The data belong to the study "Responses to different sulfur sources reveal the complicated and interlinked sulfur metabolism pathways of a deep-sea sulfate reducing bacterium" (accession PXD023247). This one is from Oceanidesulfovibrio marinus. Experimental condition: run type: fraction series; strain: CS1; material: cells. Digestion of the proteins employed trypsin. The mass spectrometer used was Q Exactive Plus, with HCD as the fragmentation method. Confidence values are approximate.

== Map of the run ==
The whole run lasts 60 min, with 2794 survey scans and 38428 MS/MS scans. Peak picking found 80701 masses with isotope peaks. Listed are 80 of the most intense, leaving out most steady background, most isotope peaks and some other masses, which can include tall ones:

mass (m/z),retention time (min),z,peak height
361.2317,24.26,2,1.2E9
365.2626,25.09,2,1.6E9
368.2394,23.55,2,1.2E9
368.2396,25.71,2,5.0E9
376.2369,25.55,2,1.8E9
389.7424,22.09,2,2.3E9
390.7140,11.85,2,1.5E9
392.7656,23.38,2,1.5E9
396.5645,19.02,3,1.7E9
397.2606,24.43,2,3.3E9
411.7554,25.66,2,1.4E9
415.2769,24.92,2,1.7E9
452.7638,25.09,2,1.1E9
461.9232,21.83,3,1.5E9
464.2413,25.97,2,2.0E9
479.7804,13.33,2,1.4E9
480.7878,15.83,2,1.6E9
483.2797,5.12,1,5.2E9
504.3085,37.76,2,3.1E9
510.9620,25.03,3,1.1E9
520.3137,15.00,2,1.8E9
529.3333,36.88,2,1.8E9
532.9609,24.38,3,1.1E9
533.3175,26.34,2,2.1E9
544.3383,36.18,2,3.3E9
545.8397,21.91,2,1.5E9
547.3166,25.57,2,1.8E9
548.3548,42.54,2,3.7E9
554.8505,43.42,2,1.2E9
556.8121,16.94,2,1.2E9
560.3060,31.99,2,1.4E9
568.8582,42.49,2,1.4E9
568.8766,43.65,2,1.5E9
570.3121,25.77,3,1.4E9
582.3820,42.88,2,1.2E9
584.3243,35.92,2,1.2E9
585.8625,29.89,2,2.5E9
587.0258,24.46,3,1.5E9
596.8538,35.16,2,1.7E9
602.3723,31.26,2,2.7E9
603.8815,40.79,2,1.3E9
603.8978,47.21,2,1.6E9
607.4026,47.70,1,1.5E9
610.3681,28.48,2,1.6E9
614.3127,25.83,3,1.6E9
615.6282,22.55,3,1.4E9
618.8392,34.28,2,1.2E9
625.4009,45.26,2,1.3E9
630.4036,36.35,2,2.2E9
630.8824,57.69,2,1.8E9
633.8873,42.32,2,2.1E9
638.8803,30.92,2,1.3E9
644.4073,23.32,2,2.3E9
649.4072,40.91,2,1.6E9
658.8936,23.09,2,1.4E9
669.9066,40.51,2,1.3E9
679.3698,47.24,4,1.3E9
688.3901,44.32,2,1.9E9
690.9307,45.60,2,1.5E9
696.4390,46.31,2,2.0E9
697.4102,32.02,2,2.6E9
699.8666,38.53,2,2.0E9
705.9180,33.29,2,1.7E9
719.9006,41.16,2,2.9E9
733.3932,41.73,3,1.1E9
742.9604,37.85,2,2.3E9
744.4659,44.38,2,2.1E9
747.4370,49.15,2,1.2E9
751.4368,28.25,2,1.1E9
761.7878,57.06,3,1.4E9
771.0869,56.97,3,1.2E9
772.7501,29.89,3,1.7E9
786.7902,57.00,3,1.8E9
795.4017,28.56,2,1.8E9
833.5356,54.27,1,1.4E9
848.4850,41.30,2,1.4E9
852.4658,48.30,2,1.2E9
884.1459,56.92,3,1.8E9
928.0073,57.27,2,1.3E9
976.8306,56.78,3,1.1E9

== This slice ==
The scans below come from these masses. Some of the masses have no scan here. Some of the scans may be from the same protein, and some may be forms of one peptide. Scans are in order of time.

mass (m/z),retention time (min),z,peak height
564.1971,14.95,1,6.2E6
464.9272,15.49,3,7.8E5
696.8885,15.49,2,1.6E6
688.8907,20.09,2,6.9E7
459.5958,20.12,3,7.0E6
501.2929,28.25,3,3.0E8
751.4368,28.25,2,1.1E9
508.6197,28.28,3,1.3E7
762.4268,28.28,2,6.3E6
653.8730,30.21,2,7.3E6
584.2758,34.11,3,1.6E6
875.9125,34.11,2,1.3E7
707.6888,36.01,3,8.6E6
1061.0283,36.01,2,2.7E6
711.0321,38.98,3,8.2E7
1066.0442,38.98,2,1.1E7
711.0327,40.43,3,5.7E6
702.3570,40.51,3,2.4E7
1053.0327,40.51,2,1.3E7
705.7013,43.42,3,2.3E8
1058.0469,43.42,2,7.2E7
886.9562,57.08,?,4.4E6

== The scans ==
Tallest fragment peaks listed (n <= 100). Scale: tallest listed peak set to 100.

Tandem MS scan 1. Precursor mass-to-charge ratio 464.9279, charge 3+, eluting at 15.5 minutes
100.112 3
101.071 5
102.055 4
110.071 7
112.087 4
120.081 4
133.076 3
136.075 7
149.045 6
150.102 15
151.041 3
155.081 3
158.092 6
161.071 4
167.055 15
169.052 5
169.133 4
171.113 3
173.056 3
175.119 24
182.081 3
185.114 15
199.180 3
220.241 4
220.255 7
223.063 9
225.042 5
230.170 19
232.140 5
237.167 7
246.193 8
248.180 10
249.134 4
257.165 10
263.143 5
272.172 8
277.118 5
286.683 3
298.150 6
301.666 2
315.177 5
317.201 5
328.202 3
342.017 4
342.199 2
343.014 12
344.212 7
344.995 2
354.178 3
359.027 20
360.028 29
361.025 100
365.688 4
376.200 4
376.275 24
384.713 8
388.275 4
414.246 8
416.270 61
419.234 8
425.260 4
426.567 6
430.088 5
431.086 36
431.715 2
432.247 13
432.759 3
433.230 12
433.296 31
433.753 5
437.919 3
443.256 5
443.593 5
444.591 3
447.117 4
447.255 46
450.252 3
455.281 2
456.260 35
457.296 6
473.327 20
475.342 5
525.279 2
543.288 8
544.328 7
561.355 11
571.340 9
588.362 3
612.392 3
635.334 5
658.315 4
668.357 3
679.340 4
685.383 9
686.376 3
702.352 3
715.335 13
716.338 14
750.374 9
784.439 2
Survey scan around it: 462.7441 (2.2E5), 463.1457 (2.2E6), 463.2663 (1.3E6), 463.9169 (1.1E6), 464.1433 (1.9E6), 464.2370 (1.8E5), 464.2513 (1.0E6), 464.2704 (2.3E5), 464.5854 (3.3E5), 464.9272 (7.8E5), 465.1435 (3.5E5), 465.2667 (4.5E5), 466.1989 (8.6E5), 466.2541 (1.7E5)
Annotation: {"y1": 376.275, "y2": 433.296, "y3": 561.355, "y7²⁺": 525.279, "b1": 344.212, "b2": 457.296, "b3": 571.340, "b4": 685.383, "y2-NH3": 416.270, "y3-NH3": 544.328, "b4-NH3": 668.357, "precursor-CH4SO³⁺": 443.593, "immonium Q": 101.071, "intact tag": 230.170}
Putative peptide: [TMT6plex]-NLNNM[Oxidation]QGK[TMT6plex]
Chance of being right: 99%
Protein: Uncharacterized protein (DQK91_02230, A0A6P1ZN31)

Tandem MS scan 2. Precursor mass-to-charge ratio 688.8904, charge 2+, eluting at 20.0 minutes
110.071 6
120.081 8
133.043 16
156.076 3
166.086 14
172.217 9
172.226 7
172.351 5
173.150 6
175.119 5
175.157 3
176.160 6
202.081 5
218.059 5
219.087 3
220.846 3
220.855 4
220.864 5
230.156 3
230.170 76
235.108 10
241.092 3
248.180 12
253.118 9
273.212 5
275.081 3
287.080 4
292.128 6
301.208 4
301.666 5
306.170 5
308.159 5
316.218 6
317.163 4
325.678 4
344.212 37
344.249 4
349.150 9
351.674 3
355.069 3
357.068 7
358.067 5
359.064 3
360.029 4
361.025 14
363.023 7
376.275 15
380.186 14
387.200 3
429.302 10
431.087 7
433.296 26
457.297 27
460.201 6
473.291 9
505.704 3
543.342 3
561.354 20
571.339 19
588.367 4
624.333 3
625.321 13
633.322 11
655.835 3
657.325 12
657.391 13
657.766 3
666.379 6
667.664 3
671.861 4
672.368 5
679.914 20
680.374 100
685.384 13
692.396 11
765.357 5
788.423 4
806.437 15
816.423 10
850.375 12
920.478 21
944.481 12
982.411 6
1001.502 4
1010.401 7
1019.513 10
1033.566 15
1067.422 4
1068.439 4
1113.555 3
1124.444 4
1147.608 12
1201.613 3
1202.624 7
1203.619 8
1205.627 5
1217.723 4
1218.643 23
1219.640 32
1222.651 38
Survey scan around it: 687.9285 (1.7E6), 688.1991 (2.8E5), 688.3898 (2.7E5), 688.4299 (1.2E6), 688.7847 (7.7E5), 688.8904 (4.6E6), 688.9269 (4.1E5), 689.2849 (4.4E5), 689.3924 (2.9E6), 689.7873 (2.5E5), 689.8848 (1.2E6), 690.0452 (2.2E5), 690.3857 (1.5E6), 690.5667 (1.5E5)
Against scan 1, the neutral mass is about 16.00 Da lighter. Shared peaks include that scan's b1, b2, b3, b4, y1, y2 and y3.
Annotation: {"y1": 376.275, "y2": 433.296, "y3": 561.354, "y4": 692.396, "y5": 806.437, "y6": 920.478, "y7": 1033.566, "b1": 344.212, "b2": 457.297, "b3": 571.339, "b4": 685.384, "b5": 816.423, "b6": 944.481, "b7": 1001.502, "a1": 316.218, "a2": 429.302, "a3": 543.342, "a4": 657.391, "a5": 788.423, "precursor-NH3²⁺": 680.374, "intact tag": 230.170}
Putative peptide: [TMT6plex]-NLNNMQGK[TMT6plex]
Chance of being right: 99%
Protein: Uncharacterized protein (DQK91_02230, A0A6P1ZN31)

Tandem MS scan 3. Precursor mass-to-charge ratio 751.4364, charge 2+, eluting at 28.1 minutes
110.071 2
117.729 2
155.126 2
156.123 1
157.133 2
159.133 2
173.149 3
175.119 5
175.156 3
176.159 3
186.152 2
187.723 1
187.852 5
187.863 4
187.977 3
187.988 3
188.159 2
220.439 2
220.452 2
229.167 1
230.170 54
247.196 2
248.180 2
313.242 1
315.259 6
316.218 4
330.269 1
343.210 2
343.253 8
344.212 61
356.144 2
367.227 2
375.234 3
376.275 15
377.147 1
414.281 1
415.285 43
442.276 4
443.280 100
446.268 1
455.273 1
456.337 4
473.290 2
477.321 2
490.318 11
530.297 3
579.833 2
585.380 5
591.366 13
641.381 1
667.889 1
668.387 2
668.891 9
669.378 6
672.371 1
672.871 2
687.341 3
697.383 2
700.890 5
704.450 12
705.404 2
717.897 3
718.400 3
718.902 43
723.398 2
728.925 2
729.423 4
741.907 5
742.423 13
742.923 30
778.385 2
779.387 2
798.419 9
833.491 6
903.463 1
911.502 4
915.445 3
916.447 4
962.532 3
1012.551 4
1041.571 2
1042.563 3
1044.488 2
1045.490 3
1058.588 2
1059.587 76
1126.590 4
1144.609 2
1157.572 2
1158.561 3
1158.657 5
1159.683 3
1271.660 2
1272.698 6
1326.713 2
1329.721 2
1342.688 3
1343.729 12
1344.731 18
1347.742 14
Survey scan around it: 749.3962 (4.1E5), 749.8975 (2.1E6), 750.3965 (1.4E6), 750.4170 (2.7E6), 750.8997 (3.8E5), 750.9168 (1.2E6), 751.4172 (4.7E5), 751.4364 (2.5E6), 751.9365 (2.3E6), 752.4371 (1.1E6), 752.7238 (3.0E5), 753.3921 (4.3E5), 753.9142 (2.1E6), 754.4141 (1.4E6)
Annotation: {"y1": 376.275, "y2": 490.318, "y3": 591.366, "y4": 704.450, "y5": 833.491, "y6": 962.532, "y7": 1059.587, "y7²⁺": 530.297, "y8": 1158.657, "y8²⁺": 579.833, "b1": 344.212, "b2": 443.280, "b4": 669.378, "b5": 798.419, "b6": 911.502, "b7": 1012.551, "b8": 1126.590, "y2-NH3": 473.290, "y7-H2O": 1041.571, "y7-NH3": 1042.563, "a1": 316.218, "a2": 415.285, "a4": 641.381, "precursor-H2O²⁺": 742.423, "precursor-NH3²⁺": 742.923, "internal-PEE": 356.144, "intact tag": 230.170}
Putative peptide: [TMT6plex]-NVPEELTNK[TMT6plex]
Chance of being right: 99%
Protein: Uncharacterized protein (DQK91_02230, A0A6P1ZN31)

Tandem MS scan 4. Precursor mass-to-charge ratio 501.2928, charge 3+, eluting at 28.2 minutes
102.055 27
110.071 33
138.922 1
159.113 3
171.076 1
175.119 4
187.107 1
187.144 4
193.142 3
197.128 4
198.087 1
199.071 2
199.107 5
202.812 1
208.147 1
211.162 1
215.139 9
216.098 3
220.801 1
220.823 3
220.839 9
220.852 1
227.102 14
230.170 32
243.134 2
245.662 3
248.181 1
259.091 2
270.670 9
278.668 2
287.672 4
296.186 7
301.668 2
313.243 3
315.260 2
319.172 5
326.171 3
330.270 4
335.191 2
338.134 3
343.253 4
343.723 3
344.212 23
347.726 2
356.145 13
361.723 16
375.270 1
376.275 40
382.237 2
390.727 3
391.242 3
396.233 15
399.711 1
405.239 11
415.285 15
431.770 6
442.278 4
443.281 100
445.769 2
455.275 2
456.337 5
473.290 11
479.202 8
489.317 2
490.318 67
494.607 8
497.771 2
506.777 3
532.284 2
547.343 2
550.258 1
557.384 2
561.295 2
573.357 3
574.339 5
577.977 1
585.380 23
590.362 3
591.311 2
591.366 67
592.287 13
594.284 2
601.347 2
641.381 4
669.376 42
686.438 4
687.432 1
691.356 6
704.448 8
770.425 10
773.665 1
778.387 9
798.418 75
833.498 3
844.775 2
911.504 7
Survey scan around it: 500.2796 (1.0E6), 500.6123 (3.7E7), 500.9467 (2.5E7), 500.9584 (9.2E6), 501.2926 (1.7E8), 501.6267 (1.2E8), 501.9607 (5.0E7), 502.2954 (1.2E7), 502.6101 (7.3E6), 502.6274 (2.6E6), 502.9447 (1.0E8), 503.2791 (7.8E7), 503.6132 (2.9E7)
The same neutral mass as scan 3, at another charge and at about the same time. The peaks in common include scan 3's b4, b5, b6, y1, y2, y3, y4 and y5.
Annotation: {"y1": 376.275, "y2": 490.318, "y2²⁺": 245.662, "y3": 591.366, "y3²⁺": 296.186, "y4": 704.448, "y5": 833.498, "b1": 344.212, "b2": 443.281, "b4": 669.376, "b5": 798.418, "b6": 911.504, "y2-NH3": 473.290, "y3-H2O": 573.357, "y3-NH3": 574.339, "y3-NH3²⁺": 287.672, "y4-H2O": 686.438, "y4-H2O²⁺": 343.723, "a2": 415.285, "a4": 641.381, "a5": 770.425, "internal-LT-CO": 187.144, "internal-VP": 197.128, "internal-TN-H2O": 198.087, "internal-PE-CO": 199.107, "internal-LT": 215.139, "internal-TN": 216.098, "internal-PE": 227.102, "internal-EL": 243.134, "internal-EE": 259.091, "internal-VPE": 326.171, "internal-PEE-H2O": 338.134, "internal-PEE": 356.145, "immonium E": 102.055, "intact tag": 230.170}
Putative peptide: [TMT6plex]-NVPEELTNK[TMT6plex]
Chance of being right: 99%
Protein: Uncharacterized protein (DQK91_02230, A0A6P1ZN31)

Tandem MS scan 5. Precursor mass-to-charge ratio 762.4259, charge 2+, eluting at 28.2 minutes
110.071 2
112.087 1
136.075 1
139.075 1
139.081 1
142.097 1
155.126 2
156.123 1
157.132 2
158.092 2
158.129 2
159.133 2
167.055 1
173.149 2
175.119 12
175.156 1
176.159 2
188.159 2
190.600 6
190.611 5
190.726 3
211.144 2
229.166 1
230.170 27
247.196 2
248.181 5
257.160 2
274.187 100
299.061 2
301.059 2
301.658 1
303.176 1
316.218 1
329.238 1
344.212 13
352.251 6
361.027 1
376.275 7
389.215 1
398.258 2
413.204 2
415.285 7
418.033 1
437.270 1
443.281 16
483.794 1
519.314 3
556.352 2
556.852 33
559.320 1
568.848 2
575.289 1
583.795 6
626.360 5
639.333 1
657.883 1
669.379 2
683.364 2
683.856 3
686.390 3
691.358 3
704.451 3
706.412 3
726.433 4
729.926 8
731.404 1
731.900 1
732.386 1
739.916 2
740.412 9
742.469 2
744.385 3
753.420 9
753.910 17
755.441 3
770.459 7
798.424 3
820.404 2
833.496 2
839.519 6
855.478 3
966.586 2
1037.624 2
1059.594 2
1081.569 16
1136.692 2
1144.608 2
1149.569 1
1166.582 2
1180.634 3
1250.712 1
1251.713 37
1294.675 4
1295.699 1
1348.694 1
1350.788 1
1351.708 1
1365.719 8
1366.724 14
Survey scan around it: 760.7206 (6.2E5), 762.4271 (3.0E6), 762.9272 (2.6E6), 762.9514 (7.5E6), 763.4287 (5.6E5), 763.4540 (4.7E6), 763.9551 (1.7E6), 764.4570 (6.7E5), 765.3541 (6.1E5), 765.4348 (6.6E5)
Relative to scan 3, this peptide measures about 21.98 Da heavier. Shared peaks include scan 3's b1, b2, b4, y1 and y4. Moved by the same mass: scan 3's b5 to 820.404, y5 to 855.478, y7 to 1081.569, y8 to 1180.634.
Annotation: {"y1": 376.275, "y4": 704.451, "y5": 855.478, "y7": 1081.569, "y8": 1180.634, "b1": 344.212, "b2": 443.281, "b4": 669.379, "b5": 820.404, "a1": 316.218, "a2": 415.285, "precursor-H2O²⁺": 753.420, "precursor-NH3²⁺": 753.910, "intact tag": 230.170}
Putative peptide: [TMT6plex]-NVPEELTNK[TMT6plex], carrying a sodium ion in place of a proton (+21.982 Da) at an undetermined site
Chance of being right: 90%
Protein: Uncharacterized protein (DQK91_02230, A0A6P1ZN31)

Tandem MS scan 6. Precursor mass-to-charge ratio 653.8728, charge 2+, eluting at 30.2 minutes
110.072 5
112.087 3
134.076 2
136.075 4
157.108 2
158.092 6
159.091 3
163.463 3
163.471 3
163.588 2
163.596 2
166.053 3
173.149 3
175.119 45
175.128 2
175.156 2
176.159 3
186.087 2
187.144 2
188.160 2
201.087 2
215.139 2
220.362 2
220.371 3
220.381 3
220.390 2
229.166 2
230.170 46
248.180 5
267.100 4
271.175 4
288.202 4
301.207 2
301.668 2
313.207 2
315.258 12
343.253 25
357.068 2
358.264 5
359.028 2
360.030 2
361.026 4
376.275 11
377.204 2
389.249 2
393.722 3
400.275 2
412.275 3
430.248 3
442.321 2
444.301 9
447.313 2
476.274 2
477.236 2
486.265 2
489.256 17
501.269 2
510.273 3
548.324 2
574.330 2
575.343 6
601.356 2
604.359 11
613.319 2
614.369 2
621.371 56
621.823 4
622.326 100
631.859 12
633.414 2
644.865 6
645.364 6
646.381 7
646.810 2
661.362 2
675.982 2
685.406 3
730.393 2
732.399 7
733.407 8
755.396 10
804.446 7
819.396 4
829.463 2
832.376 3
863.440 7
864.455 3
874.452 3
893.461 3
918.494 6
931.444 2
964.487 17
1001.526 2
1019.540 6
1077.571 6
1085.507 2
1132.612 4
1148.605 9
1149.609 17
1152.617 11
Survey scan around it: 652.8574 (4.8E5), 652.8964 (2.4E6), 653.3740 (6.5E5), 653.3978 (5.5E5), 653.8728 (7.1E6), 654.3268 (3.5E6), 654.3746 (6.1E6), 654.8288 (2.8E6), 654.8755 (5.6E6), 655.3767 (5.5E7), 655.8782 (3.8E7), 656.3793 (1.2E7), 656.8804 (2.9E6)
Annotation: {"y1": 175.119, "y2": 288.202, "y3": 389.249, "y5": 574.330, "y6": 661.362, "y7": 732.399, "y8": 863.440, "y9": 964.487, "b1": 343.253, "b2": 444.301, "b3": 575.343, "b4": 646.381, "b5": 733.407, "b6": 804.446, "b7": 918.494, "b8": 1019.540, "b9": 1132.612, "y1-H2O": 157.108, "y1-NH3": 158.092, "y2-NH3": 271.175, "y4-NH3": 486.265, "b8-H2O": 1001.526, "a1": 315.258, "precursor-H2O²⁺": 644.865, "precursor-NH3²⁺": 645.364, "immonium R-NH3": 112.087, "intact tag": 230.170}
Putative peptide: [TMT6plex]-LTMASANTLR
Chance of being right: 99%
Protein: Uncharacterized protein (DQK91_02230, A0A6P1ZN31)

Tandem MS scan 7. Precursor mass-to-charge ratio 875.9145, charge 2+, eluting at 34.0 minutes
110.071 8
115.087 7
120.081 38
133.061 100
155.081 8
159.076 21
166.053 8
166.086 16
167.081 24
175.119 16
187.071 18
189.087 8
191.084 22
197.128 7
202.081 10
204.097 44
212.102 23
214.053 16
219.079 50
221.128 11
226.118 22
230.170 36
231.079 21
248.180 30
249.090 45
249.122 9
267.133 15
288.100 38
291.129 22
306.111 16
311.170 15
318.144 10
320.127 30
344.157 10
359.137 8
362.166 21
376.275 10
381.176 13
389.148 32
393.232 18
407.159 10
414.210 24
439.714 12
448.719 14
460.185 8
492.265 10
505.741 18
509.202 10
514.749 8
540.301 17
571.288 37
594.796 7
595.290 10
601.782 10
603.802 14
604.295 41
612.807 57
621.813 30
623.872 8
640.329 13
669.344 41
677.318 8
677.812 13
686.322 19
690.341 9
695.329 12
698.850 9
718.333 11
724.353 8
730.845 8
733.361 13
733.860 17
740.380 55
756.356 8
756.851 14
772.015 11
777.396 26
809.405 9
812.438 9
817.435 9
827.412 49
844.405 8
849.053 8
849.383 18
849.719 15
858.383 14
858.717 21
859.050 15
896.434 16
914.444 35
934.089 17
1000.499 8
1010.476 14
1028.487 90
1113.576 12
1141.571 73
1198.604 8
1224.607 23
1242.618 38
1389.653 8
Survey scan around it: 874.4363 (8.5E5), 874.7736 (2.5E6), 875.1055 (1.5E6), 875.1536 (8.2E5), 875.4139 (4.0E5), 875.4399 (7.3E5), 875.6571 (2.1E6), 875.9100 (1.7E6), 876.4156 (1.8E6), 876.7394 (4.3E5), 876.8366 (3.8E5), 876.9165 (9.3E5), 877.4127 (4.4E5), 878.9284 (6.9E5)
Annotation: {"y1": 133.061, "y2": 204.097, "y3": 291.129, "y4": 362.166, "y5": 509.202, "b1": 393.232, "b2": 540.301, "b3": 669.344, "b4": 740.380, "b5": 827.412, "b6": 914.444, "b7": 1028.487, "b8": 1141.571, "b9": 1242.618, "b10": 1389.653, "y2-NH3": 187.071, "y4-H2O": 344.157, "b5-H2O": 809.405, "b6-H2O": 896.434, "b7-H2O": 1010.476, "b9-H2O": 1224.607, "a7": 1000.499, "a8": 1113.576, "internal-M[Oxidation]AS-H2O": 288.100, "internal-M[Oxidation]AS": 306.111, "internal-TM[Oxidation]A": 320.127, "internal-TM[Oxidation]AS": 407.159, "immonium F": 120.081, "intact tag": 230.170}
Putative peptide: [TMT6plex]-YFEASSNLTM[Oxidation]ASAN
Chance of being right: 99%
Protein: Uncharacterized protein (DQK91_02230, A0A6P1ZN31)

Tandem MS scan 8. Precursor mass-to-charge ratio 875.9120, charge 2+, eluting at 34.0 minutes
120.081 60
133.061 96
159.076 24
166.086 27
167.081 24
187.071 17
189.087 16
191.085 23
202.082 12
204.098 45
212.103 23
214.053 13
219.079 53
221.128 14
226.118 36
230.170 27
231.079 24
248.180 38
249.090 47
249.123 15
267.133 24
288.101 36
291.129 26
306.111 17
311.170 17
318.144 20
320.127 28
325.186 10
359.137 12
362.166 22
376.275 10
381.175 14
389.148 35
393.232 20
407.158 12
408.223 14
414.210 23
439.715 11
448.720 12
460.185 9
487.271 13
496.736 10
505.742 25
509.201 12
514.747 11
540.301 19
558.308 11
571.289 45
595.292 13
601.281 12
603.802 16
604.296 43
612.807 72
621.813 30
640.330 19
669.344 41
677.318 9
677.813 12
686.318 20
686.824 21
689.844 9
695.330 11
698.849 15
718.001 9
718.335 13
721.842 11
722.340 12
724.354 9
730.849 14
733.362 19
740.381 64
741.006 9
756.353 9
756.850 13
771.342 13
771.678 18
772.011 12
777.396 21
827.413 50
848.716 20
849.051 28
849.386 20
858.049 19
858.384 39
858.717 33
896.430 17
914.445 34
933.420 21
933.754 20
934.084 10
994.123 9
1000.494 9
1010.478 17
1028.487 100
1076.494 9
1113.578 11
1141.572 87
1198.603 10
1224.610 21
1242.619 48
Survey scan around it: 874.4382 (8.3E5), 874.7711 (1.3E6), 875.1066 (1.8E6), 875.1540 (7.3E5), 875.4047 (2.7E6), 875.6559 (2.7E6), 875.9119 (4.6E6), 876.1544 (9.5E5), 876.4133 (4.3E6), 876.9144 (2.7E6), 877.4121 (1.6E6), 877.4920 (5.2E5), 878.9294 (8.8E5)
The same precursor as scan 7 and at about the same time. Recurring here: that scan's b7, b8, b9, y1, y2, y3, y4 and y5.
Annotation: {"y1": 133.061, "y2": 204.098, "y3": 291.129, "y4": 362.166, "y5": 509.201, "b1": 393.232, "b2": 540.301, "b3": 669.344, "b4": 740.381, "b5": 827.413, "b6": 914.445, "b7": 1028.487, "b8": 1141.572, "b9": 1242.619, "y2-NH3": 187.071, "b6-H2O": 896.430, "b7-H2O": 1010.478, "b9-H2O": 1224.610, "a7": 1000.494, "a8": 1113.578, "internal-M[Oxidation]AS-H2O": 288.101, "internal-M[Oxidation]AS": 306.111, "internal-TM[Oxidation]A": 320.127, "internal-TM[Oxidation]AS": 407.158, "immonium F": 120.081, "intact tag": 230.170}
Putative peptide: [TMT6plex]-YFEASSNLTM[Oxidation]ASAN
Chance of being right: 99%
Protein: Uncharacterized protein (DQK91_02230, A0A6P1ZN31)

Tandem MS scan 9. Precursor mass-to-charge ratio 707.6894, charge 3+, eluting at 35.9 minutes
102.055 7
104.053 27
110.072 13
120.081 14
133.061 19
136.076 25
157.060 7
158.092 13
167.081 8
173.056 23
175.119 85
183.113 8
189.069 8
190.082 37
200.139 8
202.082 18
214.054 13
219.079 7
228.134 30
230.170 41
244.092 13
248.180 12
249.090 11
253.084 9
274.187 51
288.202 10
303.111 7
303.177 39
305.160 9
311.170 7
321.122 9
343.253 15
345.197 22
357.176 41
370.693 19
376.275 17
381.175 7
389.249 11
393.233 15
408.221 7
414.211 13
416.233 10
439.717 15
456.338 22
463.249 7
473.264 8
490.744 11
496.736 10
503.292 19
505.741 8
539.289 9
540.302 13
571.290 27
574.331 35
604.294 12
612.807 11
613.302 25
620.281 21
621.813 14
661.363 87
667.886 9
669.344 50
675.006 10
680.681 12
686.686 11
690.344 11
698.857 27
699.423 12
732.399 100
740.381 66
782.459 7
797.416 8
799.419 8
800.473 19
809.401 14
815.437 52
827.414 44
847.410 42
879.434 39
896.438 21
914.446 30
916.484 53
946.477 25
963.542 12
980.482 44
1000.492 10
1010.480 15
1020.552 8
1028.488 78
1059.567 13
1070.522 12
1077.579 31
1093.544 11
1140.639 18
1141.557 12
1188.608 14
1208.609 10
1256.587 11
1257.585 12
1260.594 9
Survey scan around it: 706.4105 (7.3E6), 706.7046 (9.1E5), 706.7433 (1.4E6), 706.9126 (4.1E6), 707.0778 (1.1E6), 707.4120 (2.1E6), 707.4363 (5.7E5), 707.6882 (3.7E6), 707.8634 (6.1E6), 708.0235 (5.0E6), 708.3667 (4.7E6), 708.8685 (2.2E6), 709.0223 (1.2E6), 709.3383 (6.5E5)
Against scan 7, the neutral mass is about 370.23 Da heavier. The peaks in common include scan 7's b1, b2, b3, b4, b5, b6 and b7. Shifted by that mass: that scan's y1 to 503.292 (y4 here), y2 to 574.331 (y5 here), y3 to 661.363 (y6 here), y4 to 732.399 (y7 here), y5 to 879.434 (y8 here).
Annotation: {"y1": 175.119, "y2": 288.202, "y3": 389.249, "y4": 503.292, "y5": 574.331, "y6": 661.363, "y7": 732.399, "y8": 879.434, "y9": 980.482, "y9²⁺": 490.744, "b1": 393.233, "b2": 540.302, "b3": 669.344, "b4": 740.381, "b5": 827.414, "b6": 914.446, "b7": 1028.488, "y1-NH3": 158.092, "y8-CH4SO": 815.437, "y9-CH4SO": 916.484, "b5-H2O": 809.401, "b6-H2O": 896.438, "b7-H2O": 1010.480, "a5": 799.419, "a7": 1000.492, "internal-NL-CO": 200.139, "internal-SN": 202.082, "internal-M[Oxidation]A": 219.079, "internal-NL": 228.134, "internal-TM[Oxidation]": 249.090, "immonium E": 102.055, "immonium M": 104.053, "immonium F": 120.081, "immonium Y": 136.076, "intact tag": 230.170}
Putative peptide: [TMT6plex]-YFEASSNLTM[Oxidation]ASANTLR
Chance of being right: 99%
Protein: Uncharacterized protein (DQK91_02230, A0A6P1ZN31)

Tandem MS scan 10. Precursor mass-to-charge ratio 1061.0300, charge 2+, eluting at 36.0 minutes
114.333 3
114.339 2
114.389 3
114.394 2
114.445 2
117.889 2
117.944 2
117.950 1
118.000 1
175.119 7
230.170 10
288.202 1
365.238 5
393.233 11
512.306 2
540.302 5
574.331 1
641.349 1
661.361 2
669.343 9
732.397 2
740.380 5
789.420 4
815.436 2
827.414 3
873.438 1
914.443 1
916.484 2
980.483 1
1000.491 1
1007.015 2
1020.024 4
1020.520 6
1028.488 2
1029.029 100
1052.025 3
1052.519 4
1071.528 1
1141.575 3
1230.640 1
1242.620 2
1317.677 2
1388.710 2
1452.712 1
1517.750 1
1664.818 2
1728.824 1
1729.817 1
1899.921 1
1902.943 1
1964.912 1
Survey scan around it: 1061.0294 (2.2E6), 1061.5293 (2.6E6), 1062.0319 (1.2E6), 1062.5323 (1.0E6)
Same neutral mass as scan 9, in a different charge state and at about the same time. The peaks in common include that scan's b6, b7, y1, y2, y5, y6, y7 and y9.
Annotation: {"y1": 175.119, "y2": 288.202, "y5": 574.331, "y6": 661.361, "y7": 732.397, "y9": 980.483, "y14": 1452.712, "y16": 1728.824, "b1": 393.233, "b2": 540.302, "b3": 669.343, "b4": 740.380, "b5": 827.414, "b6": 914.443, "b7": 1028.488, "b8": 1141.575, "b9": 1242.620, "y8-CH4SO": 815.436, "y9-CH4SO": 916.484, "y12-CH4SO": 1230.640, "y13-CH4SO": 1317.677, "y14-CH4SO": 1388.710, "y15-CH4SO": 1517.750, "y16-CH4SO": 1664.818, "a1": 365.238, "a2": 512.306, "a3": 641.349, "a7": 1000.491, "precursor-CH4SO²⁺": 1029.029, "precursor-H2O²⁺": 1052.025, "precursor-NH3²⁺": 1052.519, "intact tag": 230.170, "y16 isotope": 1729.817}
Putative peptide: [TMT6plex]-YFEASSNLTM[Oxidation]ASANTLR
Chance of being right: 99%
Protein: Uncharacterized protein (DQK91_02230, A0A6P1ZN31)

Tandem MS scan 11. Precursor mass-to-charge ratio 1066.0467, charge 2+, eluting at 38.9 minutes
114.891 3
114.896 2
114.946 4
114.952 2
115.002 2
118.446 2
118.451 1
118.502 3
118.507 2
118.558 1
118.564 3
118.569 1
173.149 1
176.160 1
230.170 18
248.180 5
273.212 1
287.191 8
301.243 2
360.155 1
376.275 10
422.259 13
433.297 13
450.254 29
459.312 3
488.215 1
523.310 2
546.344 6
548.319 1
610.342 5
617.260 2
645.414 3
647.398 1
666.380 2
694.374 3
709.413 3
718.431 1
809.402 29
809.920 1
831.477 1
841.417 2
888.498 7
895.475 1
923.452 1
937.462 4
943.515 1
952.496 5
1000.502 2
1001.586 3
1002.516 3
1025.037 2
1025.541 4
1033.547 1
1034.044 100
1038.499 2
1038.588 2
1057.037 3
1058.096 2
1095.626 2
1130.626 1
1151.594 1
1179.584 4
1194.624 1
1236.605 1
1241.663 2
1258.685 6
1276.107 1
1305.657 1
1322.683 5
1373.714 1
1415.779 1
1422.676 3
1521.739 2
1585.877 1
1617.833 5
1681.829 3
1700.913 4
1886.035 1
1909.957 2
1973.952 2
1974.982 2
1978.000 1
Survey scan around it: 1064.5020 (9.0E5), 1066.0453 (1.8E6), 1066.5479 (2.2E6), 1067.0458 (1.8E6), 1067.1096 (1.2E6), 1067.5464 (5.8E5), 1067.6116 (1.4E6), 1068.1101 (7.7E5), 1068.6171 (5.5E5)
Annotation: {"y1": 376.275, "y2": 523.310, "y3": 610.342, "y4": 709.413, "y6": 895.475, "y7": 952.496, "y9": 1194.624, "y10": 1322.683, "y13": 1681.829, "y13²⁺": 841.417, "b1": 287.191, "b2": 450.254, "b4": 694.374, "b5": 809.402, "b6": 937.462, "b8": 1179.584, "b9": 1236.605, "b11": 1422.676, "b12": 1521.739, "y2-CH4SO": 459.312, "y3-CH4SO": 546.344, "y4-CH4SO": 645.414, "y6-CH4SO": 831.477, "y7-CH4SO": 888.498, "y8-CH4SO": 1001.586, "y9-CH4SO": 1130.626, "y10-CH4SO": 1258.685, "y10-NH3": 1305.657, "y11-CH4SO": 1373.714, "y13-CH4SO": 1617.833, "a2": 422.259, "a4": 666.380, "a8": 1151.594, "precursor-CH4SO²⁺": 1034.044, "precursor-H2O²⁺": 1057.037, "internal-PFD": 360.155, "internal-PFDQ": 488.215, "internal-PFDQE": 617.260, "intact tag": 230.170}
Putative peptide: [TMT6plex]-GYPFDQEIGGEVSM[Oxidation]K[TMT6plex]
Chance of being right: 99%
Protein: Uncharacterized protein (DQK91_02230, A0A6P1ZN31)

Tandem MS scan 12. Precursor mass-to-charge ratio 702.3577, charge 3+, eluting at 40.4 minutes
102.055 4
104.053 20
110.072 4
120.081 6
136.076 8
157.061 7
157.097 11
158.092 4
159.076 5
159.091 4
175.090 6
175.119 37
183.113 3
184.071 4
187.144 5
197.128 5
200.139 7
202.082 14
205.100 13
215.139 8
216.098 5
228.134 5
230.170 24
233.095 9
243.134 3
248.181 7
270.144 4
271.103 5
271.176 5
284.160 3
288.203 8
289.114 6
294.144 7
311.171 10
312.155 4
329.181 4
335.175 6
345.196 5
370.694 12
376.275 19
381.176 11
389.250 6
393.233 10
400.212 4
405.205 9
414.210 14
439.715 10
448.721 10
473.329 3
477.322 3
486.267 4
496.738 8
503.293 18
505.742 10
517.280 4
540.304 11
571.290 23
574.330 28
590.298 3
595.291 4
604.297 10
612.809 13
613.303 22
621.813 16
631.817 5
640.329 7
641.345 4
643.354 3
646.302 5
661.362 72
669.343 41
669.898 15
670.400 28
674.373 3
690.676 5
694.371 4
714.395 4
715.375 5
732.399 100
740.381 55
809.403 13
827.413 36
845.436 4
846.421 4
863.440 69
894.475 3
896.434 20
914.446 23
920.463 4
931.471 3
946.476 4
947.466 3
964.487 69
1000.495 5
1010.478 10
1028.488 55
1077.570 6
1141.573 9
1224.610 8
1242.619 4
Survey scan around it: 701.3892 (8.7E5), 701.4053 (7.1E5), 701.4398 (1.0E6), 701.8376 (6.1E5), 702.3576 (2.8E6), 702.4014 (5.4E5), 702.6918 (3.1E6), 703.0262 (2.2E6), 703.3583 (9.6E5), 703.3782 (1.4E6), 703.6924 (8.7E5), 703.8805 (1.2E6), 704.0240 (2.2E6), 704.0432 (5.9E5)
Compared with scan 10, the neutral mass is about 15.99 Da lighter. The peaks in common include that scan's b7, b8, b9, y1, y2, y5, y6 and y7. Moved by the same mass: that scan's y9 to 964.487.
Annotation: {"y1": 175.119, "y2": 288.203, "y3": 389.250, "y4": 503.293, "y5": 574.330, "y6": 661.362, "y7": 732.399, "y8": 863.440, "y9": 964.487, "y10": 1077.570, "b1": 393.233, "b2": 540.304, "b3": 669.343, "b4": 740.381, "b5": 827.413, "b6": 914.446, "b7": 1028.488, "b8": 1141.573, "b9": 1242.619, "y1-NH3": 158.092, "y2-NH3": 271.176, "y4-NH3": 486.267, "y6-H2O": 643.354, "y7-H2O": 714.395, "y7-NH3": 715.375, "y8-H2O": 845.436, "y8-NH3": 846.421, "y9-H2O": 946.476, "y9-NH3": 947.466, "b5-H2O": 809.403, "b6-H2O": 896.434, "b7-H2O": 1010.478, "b9-H2O": 1224.610, "a3": 641.345, "a7": 1000.495, "internal-AS": 159.076, "internal-SN-H2O": 184.071, "internal-LT-CO": 187.144, "internal-LT-H2O": 197.128, "internal-NL-CO": 200.139, "internal-SN": 202.082, "internal-TM-CO": 205.100, "internal-LT": 215.139, "internal-NT": 216.098, "internal-NL": 228.134, "internal-TM": 233.095, "internal-SSN-H2O": 271.103, "internal-SSN": 289.114, "internal-NLT-H2O": 311.171, "internal-NLT": 329.181, "immonium E": 102.055, "immonium M": 104.053, "immonium F": 120.081, "immonium Y": 136.076, "intact tag": 230.170}
Putative peptide: [TMT6plex]-YFEASSNLTMASANTLR
Chance of being right: 99%
Protein: Uncharacterized protein (DQK91_02230, A0A6P1ZN31)

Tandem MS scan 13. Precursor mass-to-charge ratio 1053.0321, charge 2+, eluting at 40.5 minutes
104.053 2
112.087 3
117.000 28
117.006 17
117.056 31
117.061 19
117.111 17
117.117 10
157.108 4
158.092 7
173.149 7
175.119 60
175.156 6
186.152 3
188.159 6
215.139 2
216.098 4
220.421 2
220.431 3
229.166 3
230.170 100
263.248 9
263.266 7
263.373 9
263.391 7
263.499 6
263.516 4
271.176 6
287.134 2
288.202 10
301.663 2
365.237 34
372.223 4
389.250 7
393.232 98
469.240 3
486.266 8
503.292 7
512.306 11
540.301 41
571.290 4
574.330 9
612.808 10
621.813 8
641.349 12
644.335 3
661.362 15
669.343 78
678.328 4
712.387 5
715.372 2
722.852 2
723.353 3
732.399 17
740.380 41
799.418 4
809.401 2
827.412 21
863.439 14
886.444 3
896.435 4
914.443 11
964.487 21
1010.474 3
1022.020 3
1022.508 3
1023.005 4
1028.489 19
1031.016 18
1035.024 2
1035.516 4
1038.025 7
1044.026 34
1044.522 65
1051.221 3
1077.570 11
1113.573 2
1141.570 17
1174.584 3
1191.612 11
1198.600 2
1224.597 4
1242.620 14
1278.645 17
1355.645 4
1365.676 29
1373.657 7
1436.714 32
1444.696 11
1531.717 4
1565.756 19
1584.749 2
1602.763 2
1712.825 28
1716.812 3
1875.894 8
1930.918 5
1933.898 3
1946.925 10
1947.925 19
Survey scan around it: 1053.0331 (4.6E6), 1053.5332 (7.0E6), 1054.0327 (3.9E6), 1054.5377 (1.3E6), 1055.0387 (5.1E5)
The same neutral mass as scan 12, in a different charge state and at about the same time. Shared peaks include that scan's y3, y4, y5, y6, y7, y8, y9 and y10.
Annotation: {"y1": 175.119, "y2": 288.202, "y3": 389.250, "y4": 503.292, "y5": 574.330, "y6": 661.362, "y7": 732.399, "y8": 863.439, "y9": 964.487, "y10": 1077.570, "y11": 1191.612, "y12": 1278.645, "y13": 1365.676, "y14": 1436.714, "y15": 1565.756, "y16": 1712.825, "b1": 393.232, "b2": 540.301, "b3": 669.343, "b4": 740.380, "b5": 827.412, "b6": 914.443, "b7": 1028.489, "b8": 1141.570, "b9": 1242.620, "b10": 1373.657, "b11": 1444.696, "b12": 1531.717, "b13": 1602.763, "b14": 1716.812, "y1-H2O": 157.108, "y1-NH3": 158.092, "y2-NH3": 271.176, "y3-NH3": 372.223, "y4-NH3": 486.266, "y6-NH3": 644.335, "y7-NH3": 715.372, "y11-NH3": 1174.584, "b5-H2O": 809.401, "b6-H2O": 896.435, "b7-H2O": 1010.474, "b9-H2O": 1224.597, "b10-H2O": 1355.645, "b13-H2O": 1584.749, "a1": 365.237, "a2": 512.306, "a3": 641.349, "a4": 712.387, "a5": 799.418, "a6": 886.444, "a8": 1113.573, "precursor-H2O²⁺": 1044.026, "precursor-NH3²⁺": 1044.522, "internal-LT": 215.139, "internal-NT": 216.098, "internal-ANT": 287.134, "immonium M": 104.053, "immonium R-NH3": 112.087, "intact tag": 230.170}
Putative peptide: [TMT6plex]-YFEASSNLTMASANTLR
Chance of being right: 99%
Protein: Uncharacterized protein (DQK91_02230, A0A6P1ZN31)

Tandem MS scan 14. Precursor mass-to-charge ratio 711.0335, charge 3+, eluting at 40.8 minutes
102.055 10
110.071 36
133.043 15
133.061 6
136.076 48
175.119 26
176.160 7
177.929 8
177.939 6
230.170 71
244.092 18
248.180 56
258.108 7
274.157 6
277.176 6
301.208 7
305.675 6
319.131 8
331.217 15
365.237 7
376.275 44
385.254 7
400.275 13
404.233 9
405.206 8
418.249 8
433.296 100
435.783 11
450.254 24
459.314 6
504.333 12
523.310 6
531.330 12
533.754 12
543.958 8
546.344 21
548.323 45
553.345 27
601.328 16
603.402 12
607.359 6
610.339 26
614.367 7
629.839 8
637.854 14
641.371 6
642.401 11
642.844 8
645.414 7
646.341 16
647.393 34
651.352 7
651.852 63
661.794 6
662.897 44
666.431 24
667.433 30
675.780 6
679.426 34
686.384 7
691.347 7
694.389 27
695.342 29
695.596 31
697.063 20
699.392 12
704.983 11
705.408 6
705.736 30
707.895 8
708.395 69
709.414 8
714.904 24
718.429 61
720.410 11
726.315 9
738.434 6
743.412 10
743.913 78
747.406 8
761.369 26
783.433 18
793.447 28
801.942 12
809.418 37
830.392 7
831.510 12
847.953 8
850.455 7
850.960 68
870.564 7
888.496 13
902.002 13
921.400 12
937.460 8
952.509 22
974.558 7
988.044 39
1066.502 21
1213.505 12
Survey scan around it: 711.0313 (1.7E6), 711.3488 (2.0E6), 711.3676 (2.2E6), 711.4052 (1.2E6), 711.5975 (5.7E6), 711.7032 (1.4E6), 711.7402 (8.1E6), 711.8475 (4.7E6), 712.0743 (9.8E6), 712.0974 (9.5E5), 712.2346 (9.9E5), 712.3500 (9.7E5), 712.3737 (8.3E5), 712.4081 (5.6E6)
The same neutral mass as scan 11, in a different charge state, but 2 min later. Shared peaks include that scan's b2, b6, y1, y2, y3 and y4.
Annotation: {"y1": 376.275, "y2": 523.310, "y3": 610.339, "y3²⁺": 305.675, "y4": 709.414, "b2": 450.254, "b6": 937.460, "b7": 1066.502, "y2-CH4SO": 459.314, "y3-CH4SO": 546.344, "y4-CH4SO": 645.414, "y7-CH4SO": 888.496, "immonium E": 102.055, "immonium Y": 136.076, "intact tag": 230.170}
Putative peptide: [TMT6plex]-GYPFDQEIGGEVSM[Oxidation]K[TMT6plex]
Chance of being right: 90%
Protein: Uncharacterized protein (DQK91_02230, A0A6P1ZN31)

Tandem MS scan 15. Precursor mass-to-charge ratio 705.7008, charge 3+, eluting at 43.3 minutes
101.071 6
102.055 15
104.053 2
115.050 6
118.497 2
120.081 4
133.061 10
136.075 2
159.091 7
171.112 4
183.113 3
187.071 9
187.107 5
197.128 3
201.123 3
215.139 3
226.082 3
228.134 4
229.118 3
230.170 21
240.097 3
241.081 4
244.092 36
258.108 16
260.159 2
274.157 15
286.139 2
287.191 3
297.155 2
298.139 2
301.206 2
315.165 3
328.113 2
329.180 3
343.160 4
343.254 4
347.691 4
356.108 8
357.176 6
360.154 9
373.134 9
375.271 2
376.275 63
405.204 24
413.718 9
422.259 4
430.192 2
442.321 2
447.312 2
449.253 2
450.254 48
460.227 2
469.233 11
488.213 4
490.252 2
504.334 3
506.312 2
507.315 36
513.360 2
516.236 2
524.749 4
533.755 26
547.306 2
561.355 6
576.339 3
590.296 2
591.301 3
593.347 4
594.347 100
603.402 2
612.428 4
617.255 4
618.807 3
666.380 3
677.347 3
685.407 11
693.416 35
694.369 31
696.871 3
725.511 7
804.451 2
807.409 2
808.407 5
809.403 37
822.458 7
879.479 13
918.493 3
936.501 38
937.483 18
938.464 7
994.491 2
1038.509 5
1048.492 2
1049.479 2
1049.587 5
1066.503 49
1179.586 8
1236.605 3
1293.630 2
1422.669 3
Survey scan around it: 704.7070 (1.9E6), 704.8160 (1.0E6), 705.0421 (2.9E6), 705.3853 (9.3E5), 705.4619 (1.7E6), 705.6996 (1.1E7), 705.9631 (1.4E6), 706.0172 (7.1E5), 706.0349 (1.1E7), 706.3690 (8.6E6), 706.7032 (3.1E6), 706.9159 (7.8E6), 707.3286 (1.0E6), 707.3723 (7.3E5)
Against scan 14, the neutral mass is about 16.00 Da lighter. Recurring here: scan 14's b2, b7 and y1. Moved by the same mass: scan 14's y2 to 507.315, y3 to 594.347, y4 to 693.416.
Annotation: {"y1": 376.275, "y2": 507.315, "y3": 594.347, "y4": 693.416, "y5": 822.458, "y6": 879.479, "y7": 936.501, "y8": 1049.587, "b1": 287.191, "b2": 450.254, "b3": 547.306, "b4": 694.369, "b5": 809.403, "b7": 1066.503, "b8": 1179.586, "b9": 1236.605, "b10": 1293.630, "b11": 1422.669, "y3-H2O": 576.339, "y5-H2O": 804.451, "y7-H2O": 918.493, "b7-H2O": 1048.492, "b7-NH3": 1049.479, "a2": 422.259, "a4": 666.380, "a7": 1038.509, "internal-GG": 115.050, "internal-IG": 171.112, "internal-GE": 187.071, "internal-VS": 187.107, "internal-EV-CO": 201.123, "internal-IGG": 228.134, "internal-EV": 229.118, "internal-QE-H2O": 240.097, "internal-DQ": 244.092, "internal-QE": 258.108, "internal-GEV": 286.139, "internal-GGEV": 343.160, "internal-EIGG": 357.176, "internal-PFD": 360.154, "internal-DQE": 373.134, "internal-PFDQ": 488.213, "internal-PFDQE": 617.255, "immonium Q": 101.071, "immonium E": 102.055, "immonium M": 104.053, "immonium F": 120.081, "immonium Y": 136.075, "intact tag": 230.170}
Putative peptide: [TMT6plex]-GYPFDQEIGGEVSMK[TMT6plex]
Chance of being right: 99%
Protein: Uncharacterized protein (DQK91_02230, A0A6P1ZN31)

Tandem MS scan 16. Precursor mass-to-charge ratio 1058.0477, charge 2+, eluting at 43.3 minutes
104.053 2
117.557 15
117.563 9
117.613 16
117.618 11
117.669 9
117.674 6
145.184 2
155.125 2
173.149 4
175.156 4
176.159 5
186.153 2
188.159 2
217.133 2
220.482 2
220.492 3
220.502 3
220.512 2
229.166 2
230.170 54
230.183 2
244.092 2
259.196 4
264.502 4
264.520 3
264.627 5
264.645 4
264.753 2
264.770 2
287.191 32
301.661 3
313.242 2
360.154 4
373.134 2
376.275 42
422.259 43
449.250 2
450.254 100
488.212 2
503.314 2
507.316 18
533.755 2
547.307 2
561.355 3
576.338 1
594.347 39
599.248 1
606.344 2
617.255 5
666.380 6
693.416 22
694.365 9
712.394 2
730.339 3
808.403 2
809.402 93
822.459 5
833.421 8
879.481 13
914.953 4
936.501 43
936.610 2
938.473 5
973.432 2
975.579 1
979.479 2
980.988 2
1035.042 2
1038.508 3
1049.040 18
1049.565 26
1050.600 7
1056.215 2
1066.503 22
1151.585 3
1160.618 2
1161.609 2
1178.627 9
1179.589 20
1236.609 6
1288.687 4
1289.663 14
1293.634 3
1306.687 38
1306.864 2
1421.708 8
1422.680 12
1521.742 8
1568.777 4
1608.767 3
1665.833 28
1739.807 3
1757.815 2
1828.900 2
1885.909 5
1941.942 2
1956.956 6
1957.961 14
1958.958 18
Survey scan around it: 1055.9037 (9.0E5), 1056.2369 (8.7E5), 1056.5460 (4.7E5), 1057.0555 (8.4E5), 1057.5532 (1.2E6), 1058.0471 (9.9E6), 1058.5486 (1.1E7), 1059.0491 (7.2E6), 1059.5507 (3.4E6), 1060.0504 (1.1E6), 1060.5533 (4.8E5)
The same neutral mass as scan 15, at another charge and at about the same time. Recurring here: scan 15's b11, y1, y2, y3, y4, y5, y6 and y7.
Annotation: {"y1": 376.275, "y2": 507.316, "y3": 594.347, "y4": 693.416, "y5": 822.459, "y6": 879.481, "y7": 936.501, "y9": 1178.627, "y10": 1306.687, "y11": 1421.708, "y12": 1568.777, "y13": 1665.833, "y13²⁺": 833.421, "y14": 1828.900, "y14²⁺": 914.953, "b1": 287.191, "b2": 450.254, "b3": 547.307, "b5": 809.402, "b7": 1066.503, "b8": 1179.589, "b9": 1236.609, "b10": 1293.634, "b11": 1422.680, "b12": 1521.742, "b13": 1608.767, "b14": 1739.807, "y3-H2O": 576.338, "y9-H2O": 1160.618, "y9-NH3": 1161.609, "y10-H2O": 1288.687, "y10-NH3": 1289.663, "a1": 259.196, "a2": 422.259, "a7": 1038.508, "a8": 1151.585, "precursor-H2O²⁺": 1049.040, "internal-DQ": 244.092, "internal-PFD": 360.154, "internal-DQE": 373.134, "internal-PFDQ": 488.212, "internal-PFDQE": 617.255, "internal-PFDQEI": 730.339, "immonium M": 104.053, "intact tag": 230.170}
Putative peptide: [TMT6plex]-GYPFDQEIGGEVSMK[TMT6plex]
Chance of being right: 99%
Protein: Uncharacterized protein (DQK91_02230, A0A6P1ZN31)

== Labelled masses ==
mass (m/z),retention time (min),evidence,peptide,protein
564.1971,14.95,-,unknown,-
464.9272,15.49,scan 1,[TMT6plex]-NLNNM[Oxidation]QGK[TMT6plex],Uncharacterized protein (A0A6P1ZN31)
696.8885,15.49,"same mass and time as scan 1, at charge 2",[TMT6plex]-NLNNM[Oxidation]QGK[TMT6plex],Uncharacterized protein (A0A6P1ZN31)
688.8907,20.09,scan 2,[TMT6plex]-NLNNMQGK[TMT6plex],Uncharacterized protein (A0A6P1ZN31)
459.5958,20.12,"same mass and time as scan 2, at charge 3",[TMT6plex]-NLNNMQGK[TMT6plex],Uncharacterized protein (A0A6P1ZN31)
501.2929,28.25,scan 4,[TMT6plex]-NVPEELTNK[TMT6plex],Uncharacterized protein (A0A6P1ZN31)
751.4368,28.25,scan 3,[TMT6plex]-NVPEELTNK[TMT6plex],Uncharacterized protein (A0A6P1ZN31)
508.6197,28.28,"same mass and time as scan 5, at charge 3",[TMT6plex]-NVPEELTNK[TMT6plex] + a sodium ion in place of a proton (+21.982 Da) (site open),Uncharacterized protein (A0A6P1ZN31)
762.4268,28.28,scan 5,[TMT6plex]-NVPEELTNK[TMT6plex] with a sodium ion in place of a proton (+21.982 Da) (unlocalised),Uncharacterized protein (A0A6P1ZN31)
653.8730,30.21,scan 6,[TMT6plex]-LTMASANTLR,Uncharacterized protein (A0A6P1ZN31)
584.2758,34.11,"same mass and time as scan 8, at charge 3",[TMT6plex]-YFEASSNLTM[Oxidation]ASAN,Uncharacterized protein (A0A6P1ZN31)
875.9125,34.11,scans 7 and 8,[TMT6plex]-YFEASSNLTM[Oxidation]ASAN,Uncharacterized protein (A0A6P1ZN31)
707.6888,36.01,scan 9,[TMT6plex]-YFEASSNLTM[Oxidation]ASANTLR,Uncharacterized protein (A0A6P1ZN31)
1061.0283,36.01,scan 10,[TMT6plex]-YFEASSNLTM[Oxidation]ASANTLR,Uncharacterized protein (A0A6P1ZN31)
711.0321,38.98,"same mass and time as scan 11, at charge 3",[TMT6plex]-GYPFDQEIGGEVSM[Oxidation]K[TMT6plex],Uncharacterized protein (A0A6P1ZN31)
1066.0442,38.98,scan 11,[TMT6plex]-GYPFDQEIGGEVSM[Oxidation]K[TMT6plex],Uncharacterized protein (A0A6P1ZN31)
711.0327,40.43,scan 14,[TMT6plex]-GYPFDQEIGGEVSM[Oxidation]K[TMT6plex],Uncharacterized protein (A0A6P1ZN31)
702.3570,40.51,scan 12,[TMT6plex]-YFEASSNLTMASANTLR,Uncharacterized protein (A0A6P1ZN31)
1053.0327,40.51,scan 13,[TMT6plex]-YFEASSNLTMASANTLR,Uncharacterized protein (A0A6P1ZN31)
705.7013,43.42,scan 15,[TMT6plex]-GYPFDQEIGGEVSMK[TMT6plex],Uncharacterized protein (A0A6P1ZN31)
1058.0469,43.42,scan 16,[TMT6plex]-GYPFDQEIGGEVSMK[TMT6plex],Uncharacterized protein (A0A6P1ZN31)
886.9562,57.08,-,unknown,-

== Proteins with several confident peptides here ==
- Scans 1, 2, 3, 4, 5, 6, 7, 8, 9, 10, 11, 12, 13, 14, 15 and 16: 6 peptides of Uncharacterized protein (DQK91_02230, A0A6P1ZN31). These scans cover residues 50-64 and 72-105 of its 118 residues.